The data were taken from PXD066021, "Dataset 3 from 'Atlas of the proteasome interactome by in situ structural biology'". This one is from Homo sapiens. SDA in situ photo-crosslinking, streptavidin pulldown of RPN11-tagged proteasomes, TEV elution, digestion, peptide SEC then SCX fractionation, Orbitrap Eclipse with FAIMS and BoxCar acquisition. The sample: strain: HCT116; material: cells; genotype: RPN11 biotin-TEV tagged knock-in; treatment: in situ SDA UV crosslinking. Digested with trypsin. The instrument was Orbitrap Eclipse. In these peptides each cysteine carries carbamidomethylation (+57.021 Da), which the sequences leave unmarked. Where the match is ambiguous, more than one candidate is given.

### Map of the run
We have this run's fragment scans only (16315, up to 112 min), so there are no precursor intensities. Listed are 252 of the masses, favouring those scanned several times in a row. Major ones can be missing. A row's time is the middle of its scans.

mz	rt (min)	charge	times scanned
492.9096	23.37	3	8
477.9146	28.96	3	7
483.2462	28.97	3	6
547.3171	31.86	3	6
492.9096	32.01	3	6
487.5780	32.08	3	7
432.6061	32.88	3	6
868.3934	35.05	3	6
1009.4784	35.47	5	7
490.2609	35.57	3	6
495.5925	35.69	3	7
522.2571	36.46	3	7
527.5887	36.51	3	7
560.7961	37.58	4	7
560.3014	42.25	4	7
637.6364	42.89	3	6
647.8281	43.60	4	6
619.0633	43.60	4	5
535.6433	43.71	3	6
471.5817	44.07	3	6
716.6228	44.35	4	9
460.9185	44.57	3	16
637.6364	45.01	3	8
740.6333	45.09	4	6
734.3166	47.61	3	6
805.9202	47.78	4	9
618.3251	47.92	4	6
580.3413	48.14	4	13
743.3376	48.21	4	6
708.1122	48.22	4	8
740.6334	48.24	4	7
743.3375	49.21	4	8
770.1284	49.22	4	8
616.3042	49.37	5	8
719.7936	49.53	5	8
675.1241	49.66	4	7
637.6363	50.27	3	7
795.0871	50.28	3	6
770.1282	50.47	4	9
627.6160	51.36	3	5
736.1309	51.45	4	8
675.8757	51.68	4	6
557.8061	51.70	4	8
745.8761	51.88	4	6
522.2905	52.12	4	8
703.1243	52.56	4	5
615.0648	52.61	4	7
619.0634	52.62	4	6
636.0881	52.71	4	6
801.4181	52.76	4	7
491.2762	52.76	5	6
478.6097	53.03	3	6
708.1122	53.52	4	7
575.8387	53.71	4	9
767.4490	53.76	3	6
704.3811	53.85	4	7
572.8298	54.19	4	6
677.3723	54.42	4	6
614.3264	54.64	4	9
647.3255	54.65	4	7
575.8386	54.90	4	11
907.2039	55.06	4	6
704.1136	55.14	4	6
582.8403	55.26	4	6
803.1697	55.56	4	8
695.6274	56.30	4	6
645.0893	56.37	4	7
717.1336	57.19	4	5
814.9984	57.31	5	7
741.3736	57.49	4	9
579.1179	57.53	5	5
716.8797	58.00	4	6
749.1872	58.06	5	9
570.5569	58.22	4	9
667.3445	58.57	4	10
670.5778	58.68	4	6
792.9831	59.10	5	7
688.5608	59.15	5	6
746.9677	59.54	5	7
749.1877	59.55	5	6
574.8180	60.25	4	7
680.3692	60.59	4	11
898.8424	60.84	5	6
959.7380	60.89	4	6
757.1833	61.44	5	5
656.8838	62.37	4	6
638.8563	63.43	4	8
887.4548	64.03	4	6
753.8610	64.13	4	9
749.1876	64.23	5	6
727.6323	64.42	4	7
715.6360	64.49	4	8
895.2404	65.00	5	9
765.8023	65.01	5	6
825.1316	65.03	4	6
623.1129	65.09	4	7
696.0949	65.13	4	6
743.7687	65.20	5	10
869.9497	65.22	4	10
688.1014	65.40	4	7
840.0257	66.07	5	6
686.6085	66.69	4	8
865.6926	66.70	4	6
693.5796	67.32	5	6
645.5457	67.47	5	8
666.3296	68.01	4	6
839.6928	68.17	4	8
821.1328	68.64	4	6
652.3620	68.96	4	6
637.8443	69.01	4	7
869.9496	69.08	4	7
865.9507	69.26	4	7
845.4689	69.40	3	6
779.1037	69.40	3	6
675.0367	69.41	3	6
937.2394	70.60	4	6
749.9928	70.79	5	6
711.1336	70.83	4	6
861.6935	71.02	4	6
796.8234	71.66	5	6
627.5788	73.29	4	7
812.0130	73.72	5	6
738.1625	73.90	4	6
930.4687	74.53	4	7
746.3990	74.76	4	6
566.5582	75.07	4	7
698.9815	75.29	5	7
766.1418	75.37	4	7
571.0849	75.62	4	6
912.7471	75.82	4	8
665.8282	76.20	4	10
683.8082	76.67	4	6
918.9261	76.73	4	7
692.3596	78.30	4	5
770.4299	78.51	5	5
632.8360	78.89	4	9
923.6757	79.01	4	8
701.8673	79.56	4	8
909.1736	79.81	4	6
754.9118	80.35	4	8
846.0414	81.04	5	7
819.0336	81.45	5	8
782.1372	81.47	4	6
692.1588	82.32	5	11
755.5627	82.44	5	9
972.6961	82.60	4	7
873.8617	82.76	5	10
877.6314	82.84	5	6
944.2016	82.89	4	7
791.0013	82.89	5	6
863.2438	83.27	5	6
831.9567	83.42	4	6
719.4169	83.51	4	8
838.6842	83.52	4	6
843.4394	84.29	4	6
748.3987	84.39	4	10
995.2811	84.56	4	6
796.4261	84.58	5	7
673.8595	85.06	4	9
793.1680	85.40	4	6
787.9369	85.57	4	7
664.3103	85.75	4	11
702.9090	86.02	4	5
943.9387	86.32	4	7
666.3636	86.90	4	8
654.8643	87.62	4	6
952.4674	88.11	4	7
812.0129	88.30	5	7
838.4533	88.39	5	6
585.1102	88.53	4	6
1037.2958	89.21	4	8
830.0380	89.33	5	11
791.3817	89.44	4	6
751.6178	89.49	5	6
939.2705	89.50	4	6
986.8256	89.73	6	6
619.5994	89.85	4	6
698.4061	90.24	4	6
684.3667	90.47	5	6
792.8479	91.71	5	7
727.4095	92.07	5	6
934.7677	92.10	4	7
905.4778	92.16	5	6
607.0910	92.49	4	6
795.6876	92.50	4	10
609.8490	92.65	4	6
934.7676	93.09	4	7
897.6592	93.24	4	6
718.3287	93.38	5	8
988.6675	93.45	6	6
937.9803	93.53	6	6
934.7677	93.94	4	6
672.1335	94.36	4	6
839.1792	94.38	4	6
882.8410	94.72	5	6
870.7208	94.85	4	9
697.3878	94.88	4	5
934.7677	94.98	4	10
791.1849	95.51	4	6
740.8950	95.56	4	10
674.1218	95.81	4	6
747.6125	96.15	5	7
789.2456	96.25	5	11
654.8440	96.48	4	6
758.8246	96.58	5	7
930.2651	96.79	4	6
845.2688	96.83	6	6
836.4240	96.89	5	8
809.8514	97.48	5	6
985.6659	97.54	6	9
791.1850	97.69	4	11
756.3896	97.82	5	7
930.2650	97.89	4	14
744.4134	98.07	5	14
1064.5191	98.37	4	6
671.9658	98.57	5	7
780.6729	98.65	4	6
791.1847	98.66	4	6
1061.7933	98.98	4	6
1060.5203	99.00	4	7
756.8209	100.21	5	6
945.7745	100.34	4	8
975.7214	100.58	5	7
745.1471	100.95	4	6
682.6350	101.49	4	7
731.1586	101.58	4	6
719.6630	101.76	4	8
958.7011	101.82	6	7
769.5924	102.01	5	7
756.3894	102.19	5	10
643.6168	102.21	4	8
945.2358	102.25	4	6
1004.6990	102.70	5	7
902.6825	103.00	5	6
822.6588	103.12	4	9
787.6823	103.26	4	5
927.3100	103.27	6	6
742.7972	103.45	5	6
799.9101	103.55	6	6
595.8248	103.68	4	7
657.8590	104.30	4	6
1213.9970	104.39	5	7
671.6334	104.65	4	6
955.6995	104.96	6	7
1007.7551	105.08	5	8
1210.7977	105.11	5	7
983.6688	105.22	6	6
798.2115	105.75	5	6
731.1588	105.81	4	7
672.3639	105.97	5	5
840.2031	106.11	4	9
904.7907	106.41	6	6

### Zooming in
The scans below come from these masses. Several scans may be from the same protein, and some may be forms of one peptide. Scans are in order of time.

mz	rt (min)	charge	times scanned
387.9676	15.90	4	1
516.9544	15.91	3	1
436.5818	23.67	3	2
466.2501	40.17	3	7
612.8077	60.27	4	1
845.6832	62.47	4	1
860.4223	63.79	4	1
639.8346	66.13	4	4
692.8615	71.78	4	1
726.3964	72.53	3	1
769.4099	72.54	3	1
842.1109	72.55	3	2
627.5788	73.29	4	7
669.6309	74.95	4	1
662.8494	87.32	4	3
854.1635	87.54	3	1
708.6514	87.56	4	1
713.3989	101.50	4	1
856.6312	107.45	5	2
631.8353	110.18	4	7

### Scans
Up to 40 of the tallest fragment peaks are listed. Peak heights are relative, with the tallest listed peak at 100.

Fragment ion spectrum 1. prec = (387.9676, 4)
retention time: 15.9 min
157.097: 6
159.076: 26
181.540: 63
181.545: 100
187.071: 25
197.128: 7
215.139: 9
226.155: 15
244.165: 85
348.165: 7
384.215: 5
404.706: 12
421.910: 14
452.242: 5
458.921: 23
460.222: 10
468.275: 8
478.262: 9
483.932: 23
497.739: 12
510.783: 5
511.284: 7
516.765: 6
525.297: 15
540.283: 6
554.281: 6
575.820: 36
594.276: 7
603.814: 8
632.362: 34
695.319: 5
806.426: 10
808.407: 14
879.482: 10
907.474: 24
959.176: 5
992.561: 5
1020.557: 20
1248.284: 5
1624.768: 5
Peak assignments: 244.17 y2, 468.28 y8 2+, 525.30 y9 2+, 575.82 y10 2+, 384.22 y10 3+, 632.36 y11 2+, 421.91 y11 3+, 483.93 y13 3+, 157.10 b2, 603.81 b11 2+, 226.16 y2-H2O
First choice: VGELTNGRHEIVPK
ID confidence: secure, 99%

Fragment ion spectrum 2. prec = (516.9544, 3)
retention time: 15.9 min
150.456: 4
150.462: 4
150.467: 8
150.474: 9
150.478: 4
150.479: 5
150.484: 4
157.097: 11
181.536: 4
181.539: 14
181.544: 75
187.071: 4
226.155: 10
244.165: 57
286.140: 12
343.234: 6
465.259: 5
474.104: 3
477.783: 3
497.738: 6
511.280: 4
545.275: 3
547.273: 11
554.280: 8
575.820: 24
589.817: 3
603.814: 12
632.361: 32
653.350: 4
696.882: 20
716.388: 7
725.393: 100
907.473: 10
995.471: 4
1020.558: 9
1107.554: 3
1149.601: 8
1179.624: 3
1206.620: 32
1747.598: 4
The same neutral mass as scan 1, at another charge and at about the same time. Recurring here: scan 1's b2, b11 2+, y2, y10 2+ and y11 2+.
Peak assignments: 244.17 y2, 343.23 y3, 575.82 y10 2+, 632.36 y11 2+, 696.88 y12 2+, 725.39 y13 2+, 157.10 b2, 286.14 b3, 547.27 b10 2+, 1206.62 b11, 603.81 b11 2+, 653.35 b12 2+, 226.16 y2-H2O, 716.39 y13-H2O 2+, 511.28 parent-NH3 3+, 187.07 GE internal
First choice: VGELTNGRHEIVPK
ID confidence: secure, 99%

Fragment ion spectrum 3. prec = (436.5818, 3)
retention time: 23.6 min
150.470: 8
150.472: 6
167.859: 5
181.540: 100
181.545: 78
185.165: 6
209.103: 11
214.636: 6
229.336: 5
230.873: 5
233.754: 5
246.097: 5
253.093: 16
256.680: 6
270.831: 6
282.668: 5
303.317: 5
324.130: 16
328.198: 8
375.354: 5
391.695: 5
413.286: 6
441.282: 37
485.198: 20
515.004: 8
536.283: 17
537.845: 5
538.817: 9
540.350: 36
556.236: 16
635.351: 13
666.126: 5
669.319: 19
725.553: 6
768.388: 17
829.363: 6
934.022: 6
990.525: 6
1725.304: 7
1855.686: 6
Peak assignments: 485.20 y4, 556.24 y5, 669.32 y6, 768.39 y7, 328.20 b3, 441.28 b4, 540.35 b5, 413.29 a4, 324.13 AHD internal
First choice: KAQLVVIAHDVD
ID confidence: secure, 99%

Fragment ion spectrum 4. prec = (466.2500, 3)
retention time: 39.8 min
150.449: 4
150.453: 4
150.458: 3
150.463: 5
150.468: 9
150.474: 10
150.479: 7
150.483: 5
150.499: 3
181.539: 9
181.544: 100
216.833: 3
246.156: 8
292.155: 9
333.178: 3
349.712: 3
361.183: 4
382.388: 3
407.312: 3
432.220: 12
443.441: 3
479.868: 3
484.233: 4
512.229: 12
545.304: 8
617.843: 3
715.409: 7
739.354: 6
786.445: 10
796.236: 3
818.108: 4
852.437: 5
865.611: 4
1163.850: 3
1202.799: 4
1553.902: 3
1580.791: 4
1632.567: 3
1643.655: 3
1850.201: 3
Peak assignments: 246.16 y2, 361.18 y3, 432.22 y4, 545.30 y5, 715.41 y7, 786.45 y8, 512.23 b5, 739.35 b8, 852.44 b9, 484.23 a5
First choice: HVGM[Oxidation]AVAGLLADAR
ID confidence: secure, 99%

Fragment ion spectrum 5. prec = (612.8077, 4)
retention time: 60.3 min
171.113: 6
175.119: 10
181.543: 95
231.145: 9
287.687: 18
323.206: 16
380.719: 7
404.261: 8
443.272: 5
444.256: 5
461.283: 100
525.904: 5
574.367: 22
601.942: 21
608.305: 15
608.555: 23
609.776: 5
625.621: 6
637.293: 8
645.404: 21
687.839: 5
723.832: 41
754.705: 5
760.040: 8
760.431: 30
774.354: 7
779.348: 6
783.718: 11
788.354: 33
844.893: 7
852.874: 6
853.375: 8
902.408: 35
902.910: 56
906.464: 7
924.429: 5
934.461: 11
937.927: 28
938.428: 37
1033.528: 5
Peak assignments: no assignments
First choice: none found

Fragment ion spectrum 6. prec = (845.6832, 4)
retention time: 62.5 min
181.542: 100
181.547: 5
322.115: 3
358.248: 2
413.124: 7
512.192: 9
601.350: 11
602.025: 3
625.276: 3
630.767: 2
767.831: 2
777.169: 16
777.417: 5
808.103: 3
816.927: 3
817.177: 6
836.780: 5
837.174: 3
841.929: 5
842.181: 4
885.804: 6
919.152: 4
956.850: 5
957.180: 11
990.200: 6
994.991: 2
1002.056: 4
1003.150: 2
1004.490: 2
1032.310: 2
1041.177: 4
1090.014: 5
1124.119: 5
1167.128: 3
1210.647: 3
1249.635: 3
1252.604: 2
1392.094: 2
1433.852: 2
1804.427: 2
Peak assignments: 601.35 y11 2+, 1002.06 y18 2+, 1167.13 y22 2+, 1210.65 y23 2+, 919.15 y26 3+, 956.85 y27 3+, 816.93 y30 4+, 413.12 b3, 512.19 b4, 625.28 b5, 1090.01 b20 2+, 1003.15 b28 3+, 630.77 b12-H2O 2+, 817.18 y30 4+ isotope, 957.18 y27 3+ isotope
First choice: DCHVLTFSSSGSVSDHLVLHPQLATGNFIIK
ID confidence: probable, 90%

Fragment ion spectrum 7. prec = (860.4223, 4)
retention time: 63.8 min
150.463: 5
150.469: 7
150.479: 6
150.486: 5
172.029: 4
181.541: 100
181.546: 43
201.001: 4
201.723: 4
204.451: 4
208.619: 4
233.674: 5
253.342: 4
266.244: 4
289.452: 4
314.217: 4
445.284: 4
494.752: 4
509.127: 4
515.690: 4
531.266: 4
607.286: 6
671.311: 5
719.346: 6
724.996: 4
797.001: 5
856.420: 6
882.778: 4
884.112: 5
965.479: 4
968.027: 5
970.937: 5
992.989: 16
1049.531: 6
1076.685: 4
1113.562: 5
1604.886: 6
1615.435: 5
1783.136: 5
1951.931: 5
Peak assignments: 992.99 y19 2+, 1049.53 y20 2+, 1113.56 y21 2+, 884.11 y25 3+, 607.29 b12 2+, 671.31 b13 2+, 719.35 b14-NH3 2+
First choice: SSHYGGSLPNVNQIGSGLAEFQSPLHSPLDSSR
ID confidence: uncertain, 60%

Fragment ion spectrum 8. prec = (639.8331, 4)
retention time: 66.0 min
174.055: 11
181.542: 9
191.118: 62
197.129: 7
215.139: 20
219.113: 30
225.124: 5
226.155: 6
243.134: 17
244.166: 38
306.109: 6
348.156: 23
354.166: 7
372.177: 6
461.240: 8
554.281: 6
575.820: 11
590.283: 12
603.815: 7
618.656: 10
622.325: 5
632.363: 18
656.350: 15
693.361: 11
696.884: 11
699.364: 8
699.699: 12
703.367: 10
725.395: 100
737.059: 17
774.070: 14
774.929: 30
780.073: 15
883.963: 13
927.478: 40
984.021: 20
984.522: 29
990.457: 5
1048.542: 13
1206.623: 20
Against scan 2, this peptide measures about 1007.46 Da heavier. Recurring here: scan 2's y2, y10 2+, y11 2+, y12 2+ and y13 2+.
Peak assignments: 244.17 y2, 575.82 y10 2+, 632.36 y11 2+, 696.88 y12 2+, 725.40 y13 2+, 774.93 y14 2+, 883.96 y15 2+, 927.48 y16 2+, 618.66 y16 3+, 984.02 y17 2+, 656.35 y17 3+, 1048.54 y18 2+, 699.36 y18 3+, 737.06 y19 3+, 780.07 y20 3+, 219.11 b2, 348.16 b3, 461.24 b4, 590.28 b5, 703.37 b6, 226.16 y2-H2O, 990.46 b8-H2O, 191.12 a2, 197.13 VP internal, 215.14 LT internal, 225.12 EL-H2O internal, 243.13 EL internal, 306.11 SW[Dioxidation] internal, 354.17 ELE-H2O internal, 372.18 ELE internal, 699.70 y18 3+ isotope, 984.52 y17 2+ isotope
First choice: AFELELSW[Dioxidation]VGELTNGRHEIVPK
ID confidence: probable, 90%

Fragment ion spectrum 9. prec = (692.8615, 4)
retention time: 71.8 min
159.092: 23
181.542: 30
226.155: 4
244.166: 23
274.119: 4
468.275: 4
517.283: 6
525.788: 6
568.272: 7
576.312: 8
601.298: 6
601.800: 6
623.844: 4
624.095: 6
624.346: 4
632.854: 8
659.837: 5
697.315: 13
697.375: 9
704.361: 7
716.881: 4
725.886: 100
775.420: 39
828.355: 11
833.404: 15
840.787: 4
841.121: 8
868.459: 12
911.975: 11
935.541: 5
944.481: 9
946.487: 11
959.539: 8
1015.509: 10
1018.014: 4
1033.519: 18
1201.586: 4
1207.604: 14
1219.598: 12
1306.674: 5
Peak assignments: 244.17 y2, 935.54 y8, 468.28 y8 2+, 525.79 y9 2+, 576.31 y10 2+, 632.85 y11 2+, 697.38 y12 2+, 725.89 y13 2+, 775.42 y14 2+, 517.28 y14 3+, 868.46 y15 2+, 911.98 y16 2+, 704.36 b6, 833.40 b7, 946.49 b8, 1033.52 b9, 1219.60 b10, 659.84 b11 2+, 226.16 y2-H2O, 623.84 y11-H2O 2+, 624.35 y11-NH3 2+, 716.88 y13-H2O 2+, 1015.51 b9-H2O, 1201.59 b10-H2O, 601.30 b10-H2O 2+, 274.12 SW internal, 159.09 imm(W), 601.80 b10-H2O 2+ isotope
First choice: DKAFELELSWVGELTN[Deamidated]GRHEIVPK
ID confidence: secure, 99%

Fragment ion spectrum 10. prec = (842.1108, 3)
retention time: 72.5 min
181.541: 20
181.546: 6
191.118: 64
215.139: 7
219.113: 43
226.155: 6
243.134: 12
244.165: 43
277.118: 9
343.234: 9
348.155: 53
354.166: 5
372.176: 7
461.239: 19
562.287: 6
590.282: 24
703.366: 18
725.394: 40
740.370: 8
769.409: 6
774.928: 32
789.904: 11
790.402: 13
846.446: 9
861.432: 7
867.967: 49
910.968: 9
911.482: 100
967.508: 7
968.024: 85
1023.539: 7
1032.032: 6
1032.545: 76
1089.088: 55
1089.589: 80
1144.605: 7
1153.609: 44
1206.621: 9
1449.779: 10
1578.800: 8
Against scan 8, this peptide measures about 31.99 Da lighter. Shared peaks include scan 8's b2, b3, b4, b5, b6, y2, y13 2+ and y14 2+. Moved by the same mass, divided by the ion's charge: scan 8's y15 2+ to 867.97, y16 2+ to 911.48, y17 2+ to 968.02, y18 2+ to 1032.55, y20 3+ to 769.41.
Peak assignments: 244.17 y2, 343.23 y3, 1449.78 y13, 725.39 y13 2+, 774.93 y14 2+, 867.97 y15 2+, 911.48 y16 2+, 968.02 y17 2+, 1032.55 y18 2+, 1089.09 y19 2+, 1153.61 y20 2+, 769.41 y20 3+, 219.11 b2, 348.16 b3, 461.24 b4, 590.28 b5, 703.37 b6, 790.40 b7, 226.16 y2-H2O, 1023.54 y18-H2O 2+, 1144.61 y20-H2O 2+, 191.12 a2, 562.29 a5, 215.14 LT internal, 243.13 EL internal, 277.12 FE internal, 354.17 ELE-H2O internal, 372.18 ELE internal, 1089.59 y19 2+ isotope
First choice: AFELELSWVGELTNGRHEIVPK
ID confidence: probable, 90%

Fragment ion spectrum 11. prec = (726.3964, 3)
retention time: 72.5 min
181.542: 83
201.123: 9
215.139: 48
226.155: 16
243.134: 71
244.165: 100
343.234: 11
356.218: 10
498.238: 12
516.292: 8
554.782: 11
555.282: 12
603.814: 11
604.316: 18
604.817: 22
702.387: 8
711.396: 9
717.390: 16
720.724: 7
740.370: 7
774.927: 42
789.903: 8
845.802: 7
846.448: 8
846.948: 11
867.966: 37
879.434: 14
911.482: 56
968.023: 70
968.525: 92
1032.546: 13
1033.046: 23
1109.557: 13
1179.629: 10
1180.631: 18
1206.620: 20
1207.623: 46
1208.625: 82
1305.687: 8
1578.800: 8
Against scan 10, the neutral mass is about 347.14 Da lighter. The peaks in common include scan 10's y2, y3, y14 2+, y15 2+, y16 2+, y17 2+ and y18 2+. Shifted by that mass: scan 10's b5 to 243.13 (b2 here), b6 to 356.22 (b3 here).
Peak assignments: 244.17 y2, 343.23 y3, 774.93 y14 2+, 867.97 y15 2+, 911.48 y16 2+, 968.02 y17 2+, 1032.55 y18 2+, 243.13 b2, 356.22 b3, 226.16 y2-H2O, 516.29 y9-H2O 2+, 215.14 a2, 720.72 parent-NH3 3+, 201.12 LS internal, 968.53 y17 2+ isotope, 1033.05 y18 2+ isotope
First choice: LELSWVGELTNGRHEIVPK
ID confidence: probable, 90%

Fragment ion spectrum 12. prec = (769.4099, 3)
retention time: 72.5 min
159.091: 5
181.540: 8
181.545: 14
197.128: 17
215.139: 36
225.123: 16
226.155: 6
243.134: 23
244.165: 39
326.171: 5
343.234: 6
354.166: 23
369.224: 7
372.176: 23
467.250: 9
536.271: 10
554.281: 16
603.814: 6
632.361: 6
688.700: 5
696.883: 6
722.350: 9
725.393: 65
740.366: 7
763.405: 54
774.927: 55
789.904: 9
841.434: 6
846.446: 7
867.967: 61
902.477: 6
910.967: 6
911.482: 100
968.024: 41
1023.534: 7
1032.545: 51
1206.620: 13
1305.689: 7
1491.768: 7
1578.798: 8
Relative to scan 11, this peptide measures about 129.04 Da heavier. Recurring here: that scan's y2, y3, y14 2+, y15 2+, y16 2+, y17 2+ and y18 2+. Moved by the same mass: that scan's b2 to 372.18 (b3 here).
Peak assignments: 244.17 y2, 343.23 y3, 632.36 y11 2+, 696.88 y12 2+, 725.39 y13 2+, 774.93 y14 2+, 867.97 y15 2+, 911.48 y16 2+, 968.02 y17 2+, 1032.55 y18 2+, 688.70 y18 3+, 243.13 b2, 372.18 b3, 226.16 y2-H2O, 902.48 y16-H2O 2+, 225.12 b2-H2O, 354.17 b3-H2O, 467.25 b4-H2O, 554.28 b5-H2O, 740.37 b6-H2O, 215.14 a2, 763.41 parent-H2O 3+, 197.13 VP internal, 159.09 imm(W)
First choice: ELELSWVGELTNGRHEIVPK
ID confidence: secure, 99%

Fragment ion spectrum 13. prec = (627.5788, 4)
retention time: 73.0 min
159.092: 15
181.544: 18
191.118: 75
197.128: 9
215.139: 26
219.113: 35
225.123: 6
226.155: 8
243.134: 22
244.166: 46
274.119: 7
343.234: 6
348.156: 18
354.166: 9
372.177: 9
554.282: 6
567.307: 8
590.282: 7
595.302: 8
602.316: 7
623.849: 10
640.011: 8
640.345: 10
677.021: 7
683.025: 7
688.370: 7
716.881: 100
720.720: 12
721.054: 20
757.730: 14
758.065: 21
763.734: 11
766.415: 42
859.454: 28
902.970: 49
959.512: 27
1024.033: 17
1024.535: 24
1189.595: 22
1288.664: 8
Relative to scan 10, the neutral mass is about 17.02 Da lighter. Recurring here: that scan's b2, b3, b5, y2 and y3. Shifted by that mass, divided by the ion's charge: scan 10's y13 2+ to 716.88, y14 2+ to 766.42, y15 2+ to 859.45, y16 2+ to 902.97, y17 2+ to 959.51.
Peak assignments: 244.17 y2, 343.23 y3, 567.31 y10 2+, 623.85 y11 2+, 688.37 y12 2+, 716.88 y13 2+, 766.42 y14 2+, 859.45 y15 2+, 902.97 y16 2+, 602.32 y16 3+, 959.51 y17 2+, 640.01 y17 3+, 1024.03 y18 2+, 683.03 y18 3+, 720.72 y19 3+, 763.73 y20 3+, 219.11 b2, 348.16 b3, 590.28 b5, 226.16 y2-H2O, 191.12 a2, 197.13 VP internal, 215.14 LT internal, 225.12 EL-H2O internal, 243.13 EL internal, 274.12 SW internal, 354.17 ELE-H2O internal, 372.18 ELE internal, 159.09 imm(W), 640.35 y17 3+ isotope, 721.05 y19 3+ isotope, 1024.54 y18 2+ isotope
First choice: AFELELSWVGELTN[Ammonia-loss]GRHEIVPK
ID confidence: favoured, 65%

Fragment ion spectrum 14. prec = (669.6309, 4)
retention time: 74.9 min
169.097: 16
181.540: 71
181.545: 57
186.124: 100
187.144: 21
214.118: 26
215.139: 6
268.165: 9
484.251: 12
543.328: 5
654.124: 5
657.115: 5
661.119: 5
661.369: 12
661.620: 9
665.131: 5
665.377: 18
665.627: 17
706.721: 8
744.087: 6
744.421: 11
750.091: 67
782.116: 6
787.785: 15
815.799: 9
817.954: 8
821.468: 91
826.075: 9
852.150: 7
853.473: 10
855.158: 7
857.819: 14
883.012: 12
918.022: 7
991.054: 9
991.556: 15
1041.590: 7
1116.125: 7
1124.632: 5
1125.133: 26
Peak assignments: 484.25 y4, 817.95 y14 2+, 853.47 y15 2+, 991.05 y17 2+, 1124.63 y20 2+, 750.09 y20 3+, 787.79 y21 3+, 821.47 y22 3+, 214.12 b2, 1116.13 y20-NH3 2+, 186.12 a2, 665.13 parent-H2O 4+, 665.38 parent-NH3 4+, 169.10 PA internal, 187.14 TL-CO internal, 215.14 TL internal, 268.17 PAV internal, 543.33 PAVFK internal, 665.63 parent-NH3 4+ isotope, 991.56 y17 2+ isotope
First choice: NVTLPAVFKAPIRPDIVNFVHTNL
ID confidence: probable, 90%

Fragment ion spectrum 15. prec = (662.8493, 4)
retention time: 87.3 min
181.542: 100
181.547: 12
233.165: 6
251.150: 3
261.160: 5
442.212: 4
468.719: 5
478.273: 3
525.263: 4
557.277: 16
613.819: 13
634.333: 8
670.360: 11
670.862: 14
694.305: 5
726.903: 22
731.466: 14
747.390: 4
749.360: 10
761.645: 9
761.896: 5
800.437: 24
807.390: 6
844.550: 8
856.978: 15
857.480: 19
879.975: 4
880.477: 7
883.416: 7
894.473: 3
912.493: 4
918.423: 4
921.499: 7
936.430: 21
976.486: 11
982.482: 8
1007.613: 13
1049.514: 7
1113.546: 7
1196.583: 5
Peak assignments: 634.33 y5, 749.36 y6, 976.49 y8, 1113.55 y9, 557.28 y9 2+, 613.82 y10 2+, 670.36 y11 2+, 726.90 y12 2+, 800.44 y13 2+, 856.98 y14 2+, 921.50 y15 2+, 694.31 b6, 807.39 b7, 936.43 b8, 468.72 b8 2+, 1049.51 b9, 525.26 b9 2+, 1196.58 b10, 912.49 y15-H2O 2+, 918.42 b8-H2O, 233.17 LF-CO internal, 251.15 IH internal, 261.16 LF internal, 670.86 y11 2+ isotope, 857.48 y14 2+ isotope
First choice: FKEDSSLELFLLIHNLDSQMLR
ID confidence: secure, 99%

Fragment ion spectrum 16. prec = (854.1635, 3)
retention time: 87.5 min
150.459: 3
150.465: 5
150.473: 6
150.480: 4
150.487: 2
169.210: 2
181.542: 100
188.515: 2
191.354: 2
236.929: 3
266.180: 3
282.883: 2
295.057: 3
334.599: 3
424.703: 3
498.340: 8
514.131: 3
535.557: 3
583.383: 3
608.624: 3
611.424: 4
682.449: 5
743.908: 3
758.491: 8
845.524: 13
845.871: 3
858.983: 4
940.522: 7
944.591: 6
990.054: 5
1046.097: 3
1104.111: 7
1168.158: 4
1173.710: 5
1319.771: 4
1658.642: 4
Peak assignments: 498.34 y4, 611.42 y5, 758.49 y6, 845.52 y7, 944.59 y8, 1319.77 y11, 1046.10 y18 2+, 583.38 b5, 682.45 b6
First choice: LLKDIVTESNKFDLVSFIPLLR
ID confidence: probable, 90%

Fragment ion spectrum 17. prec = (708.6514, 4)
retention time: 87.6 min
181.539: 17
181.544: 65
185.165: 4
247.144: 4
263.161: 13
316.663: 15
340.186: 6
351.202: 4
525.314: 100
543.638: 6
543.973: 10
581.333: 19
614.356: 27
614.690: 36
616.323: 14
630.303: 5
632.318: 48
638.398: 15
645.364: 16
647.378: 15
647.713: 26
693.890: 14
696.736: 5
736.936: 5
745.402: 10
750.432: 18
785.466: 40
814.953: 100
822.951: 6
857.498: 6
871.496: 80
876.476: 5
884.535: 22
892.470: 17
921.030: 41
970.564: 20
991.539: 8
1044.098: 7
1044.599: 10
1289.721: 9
Peak assignments: 632.32 y5, 316.66 y5 2+, 745.40 y6, 892.47 y7, 991.54 y8, 1289.72 b12, 645.36 b12 2+, 693.89 b13 2+, 750.43 b14 2+, 814.95 b15 2+, 543.64 b15 3+, 871.50 b16 2+, 581.33 b16 3+, 921.03 b17 2+, 614.36 b17 3+, 970.56 b18 2+, 647.38 b18 3+, 1044.10 b19 2+, 247.14 VF internal, 340.19 PIE internal, 543.97 b15 3+ isotope, 614.69 b17 3+ isotope, 647.71 b18 3+ isotope, 1044.60 b19 2+ isotope
First choice: KAQLVVIAHDVDPIELVVFLP[Oxidation]ALCR
ID confidence: outside chance, 35%

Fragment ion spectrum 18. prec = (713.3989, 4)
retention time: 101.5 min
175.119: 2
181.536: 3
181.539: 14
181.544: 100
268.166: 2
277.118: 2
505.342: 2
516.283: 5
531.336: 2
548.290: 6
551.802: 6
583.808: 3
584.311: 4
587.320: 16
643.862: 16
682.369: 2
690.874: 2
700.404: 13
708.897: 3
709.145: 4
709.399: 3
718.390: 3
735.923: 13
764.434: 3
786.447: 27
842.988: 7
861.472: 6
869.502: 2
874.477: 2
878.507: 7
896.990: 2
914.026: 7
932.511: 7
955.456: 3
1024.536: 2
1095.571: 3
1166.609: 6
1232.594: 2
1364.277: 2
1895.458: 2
Peak assignments: 175.12 y1, 531.34 y4, 516.28 y9 2+, 551.80 y10 2+, 587.32 y11 2+, 643.86 y12 2+, 700.40 y13 2+, 735.92 y14 2+, 786.45 y15 2+, 842.99 y16 2+, 878.51 y17 2+, 914.03 y18 2+, 861.47 b7, 1024.54 b8, 1095.57 b9, 548.29 b9 2+, 1166.61 b10, 583.81 b10 2+, 690.87 b12 2+, 869.50 y7-H2O, 708.90 parent-H2O 4+, 709.15 parent-NH3 4+, 584.31 b10 2+ isotope, 709.40 parent-NH3 4+ isotope
First choice: LVKYDELYAALTALLAAGSQLDTVRR
ID confidence: secure, 99%

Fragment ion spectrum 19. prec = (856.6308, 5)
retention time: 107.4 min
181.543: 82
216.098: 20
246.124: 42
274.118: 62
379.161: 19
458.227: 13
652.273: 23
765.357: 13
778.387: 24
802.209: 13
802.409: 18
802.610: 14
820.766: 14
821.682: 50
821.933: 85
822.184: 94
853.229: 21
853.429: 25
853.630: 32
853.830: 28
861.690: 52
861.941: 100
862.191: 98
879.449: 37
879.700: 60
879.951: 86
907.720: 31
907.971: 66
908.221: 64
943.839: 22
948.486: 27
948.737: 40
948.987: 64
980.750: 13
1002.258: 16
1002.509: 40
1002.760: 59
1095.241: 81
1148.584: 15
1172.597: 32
Peak assignments: 778.39 y7, 458.23 y8 2+, 943.84 y27 3+, 1095.24 y31 3+, 1148.58 y32 3+, 274.12 b2, 652.27 b5, 765.36 b6, 853.43 y16-H2O 2+, 246.12 a2, 853.23 parent-NH3 5+, 379.16 SQY internal
First choice: SWSQYLACPEDISGLLHSITLLAHLTSDAIAHGATTCLR
ID confidence: uncertain, 60%

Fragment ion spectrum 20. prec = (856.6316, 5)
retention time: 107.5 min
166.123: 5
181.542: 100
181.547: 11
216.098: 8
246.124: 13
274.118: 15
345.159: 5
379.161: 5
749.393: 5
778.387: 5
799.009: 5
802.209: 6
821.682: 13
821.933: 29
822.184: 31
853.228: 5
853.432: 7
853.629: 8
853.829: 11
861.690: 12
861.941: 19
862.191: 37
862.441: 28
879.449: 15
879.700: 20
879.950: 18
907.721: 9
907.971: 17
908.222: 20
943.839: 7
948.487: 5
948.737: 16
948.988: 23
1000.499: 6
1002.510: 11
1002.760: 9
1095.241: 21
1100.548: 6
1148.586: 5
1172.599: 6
Peak assignments: 778.39 y7, 943.84 y27 3+, 1095.24 y31 3+, 1148.59 y32 3+, 274.12 b2, 853.43 y16-H2O 2+, 246.12 a2, 853.23 parent-NH3 5+
First choice: SWSQYLACPEDISGLLHSITLLAHLTSDAIAHGATTCLR
ID confidence: uncertain, 60%

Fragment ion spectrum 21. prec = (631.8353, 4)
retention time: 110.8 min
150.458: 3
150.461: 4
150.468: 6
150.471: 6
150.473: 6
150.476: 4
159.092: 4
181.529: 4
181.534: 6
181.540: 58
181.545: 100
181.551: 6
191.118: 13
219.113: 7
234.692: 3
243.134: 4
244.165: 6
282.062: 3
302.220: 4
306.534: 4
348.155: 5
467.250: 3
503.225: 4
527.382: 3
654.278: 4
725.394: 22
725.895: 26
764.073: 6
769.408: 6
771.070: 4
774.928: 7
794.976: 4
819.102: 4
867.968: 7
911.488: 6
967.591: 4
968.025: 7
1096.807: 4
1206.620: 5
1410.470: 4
Same neutral mass as scan 10, at another charge, but 38 min later. The peaks in common include scan 10's b3, y2, y13 2+, y14 2+, y15 2+, y16 2+, y17 2+ and y20 3+.
Peak assignments: 244.17 y2, 725.39 y13 2+, 774.93 y14 2+, 867.97 y15 2+, 911.49 y16 2+, 968.03 y17 2+, 769.41 y20 3+, 219.11 b2, 348.16 b3, 191.12 a2, 159.09 imm(W), 725.90 y13 2+ isotope
First choice: AFELELSWVGELTNGRHEIVPK
ID confidence: probable, 90%

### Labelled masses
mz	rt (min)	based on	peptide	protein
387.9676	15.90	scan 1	VGELTNGRHEIVPK	PSMA3
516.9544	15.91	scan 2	VGELTNGRHEIVPK	PSMA3
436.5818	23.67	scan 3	KAQLVVIAHDVD	RPL7A
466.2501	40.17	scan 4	HVGM[Oxidation]AVAGLLADAR	PSMA3
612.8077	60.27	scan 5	no label	-
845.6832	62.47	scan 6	DCHVLTFSSSGSVSDHLVLHPQLATGNFIIK	UBR4
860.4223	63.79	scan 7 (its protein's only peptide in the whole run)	SSHYGGSLPNVNQIGSGLAEFQSPLHSPLDSSR (uncertain)	CRTC2, if the peptide is right (rests on one peptide)
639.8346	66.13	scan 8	AFELELSW[Dioxidation]VGELTNGRHEIVPK	PSMA3
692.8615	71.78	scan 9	DKAFELELSWVGELTN[Deamidated]GRHEIVPK	PSMA3
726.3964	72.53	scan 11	LELSWVGELTNGRHEIVPK	PSMA3
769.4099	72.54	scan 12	ELELSWVGELTNGRHEIVPK	PSMA3
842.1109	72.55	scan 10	AFELELSWVGELTNGRHEIVPK	PSMA3
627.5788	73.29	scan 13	AFELELSWVGELTN[Ammonia-loss]GRHEIVPK (uncertain)	PSMA3, if the peptide is right
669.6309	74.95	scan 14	NVTLPAVFKAPIRPDIVNFVHTNL	RPL4
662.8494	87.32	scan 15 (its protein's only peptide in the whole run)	FKEDSSLELFLLIHNLDSQMLR	ORC2 (rests on one peptide)
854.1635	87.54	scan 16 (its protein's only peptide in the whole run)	LLKDIVTESNKFDLVSFIPLLR	VAC14 (rests on one peptide)
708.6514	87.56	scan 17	KAQLVVIAHDVDPIELVVFLP[Oxidation]ALCR (only a guess)	RPL7A, if the peptide is right
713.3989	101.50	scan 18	LVKYDELYAALTALLAAGSQLDTVRR	UBR4
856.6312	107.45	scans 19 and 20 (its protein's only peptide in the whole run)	SWSQYLACPEDISGLLHSITLLAHLTSDAIAHGATTCLR (uncertain)	HIP1, if the peptide is right (rests on one peptide)
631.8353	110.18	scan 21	AFELELSWVGELTNGRHEIVPK	PSMA3

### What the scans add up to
- Scans 1, 2, 4, 8, 9, 10, 11, 12 and 21: 6 peptides of Proteasome subunit alpha type-3 (PSMA3, P25788). These scans cover residues 73-86 and 207-230 of its 255 residues. Scan 13 may belong here too.
- Scans 6 and 18: 2 peptides of E3 ubiquitin-protein ligase UBR4 (UBR4, Q5T4S7). These scans cover residues 960-985 and 1974-2004 of its 5183 residues.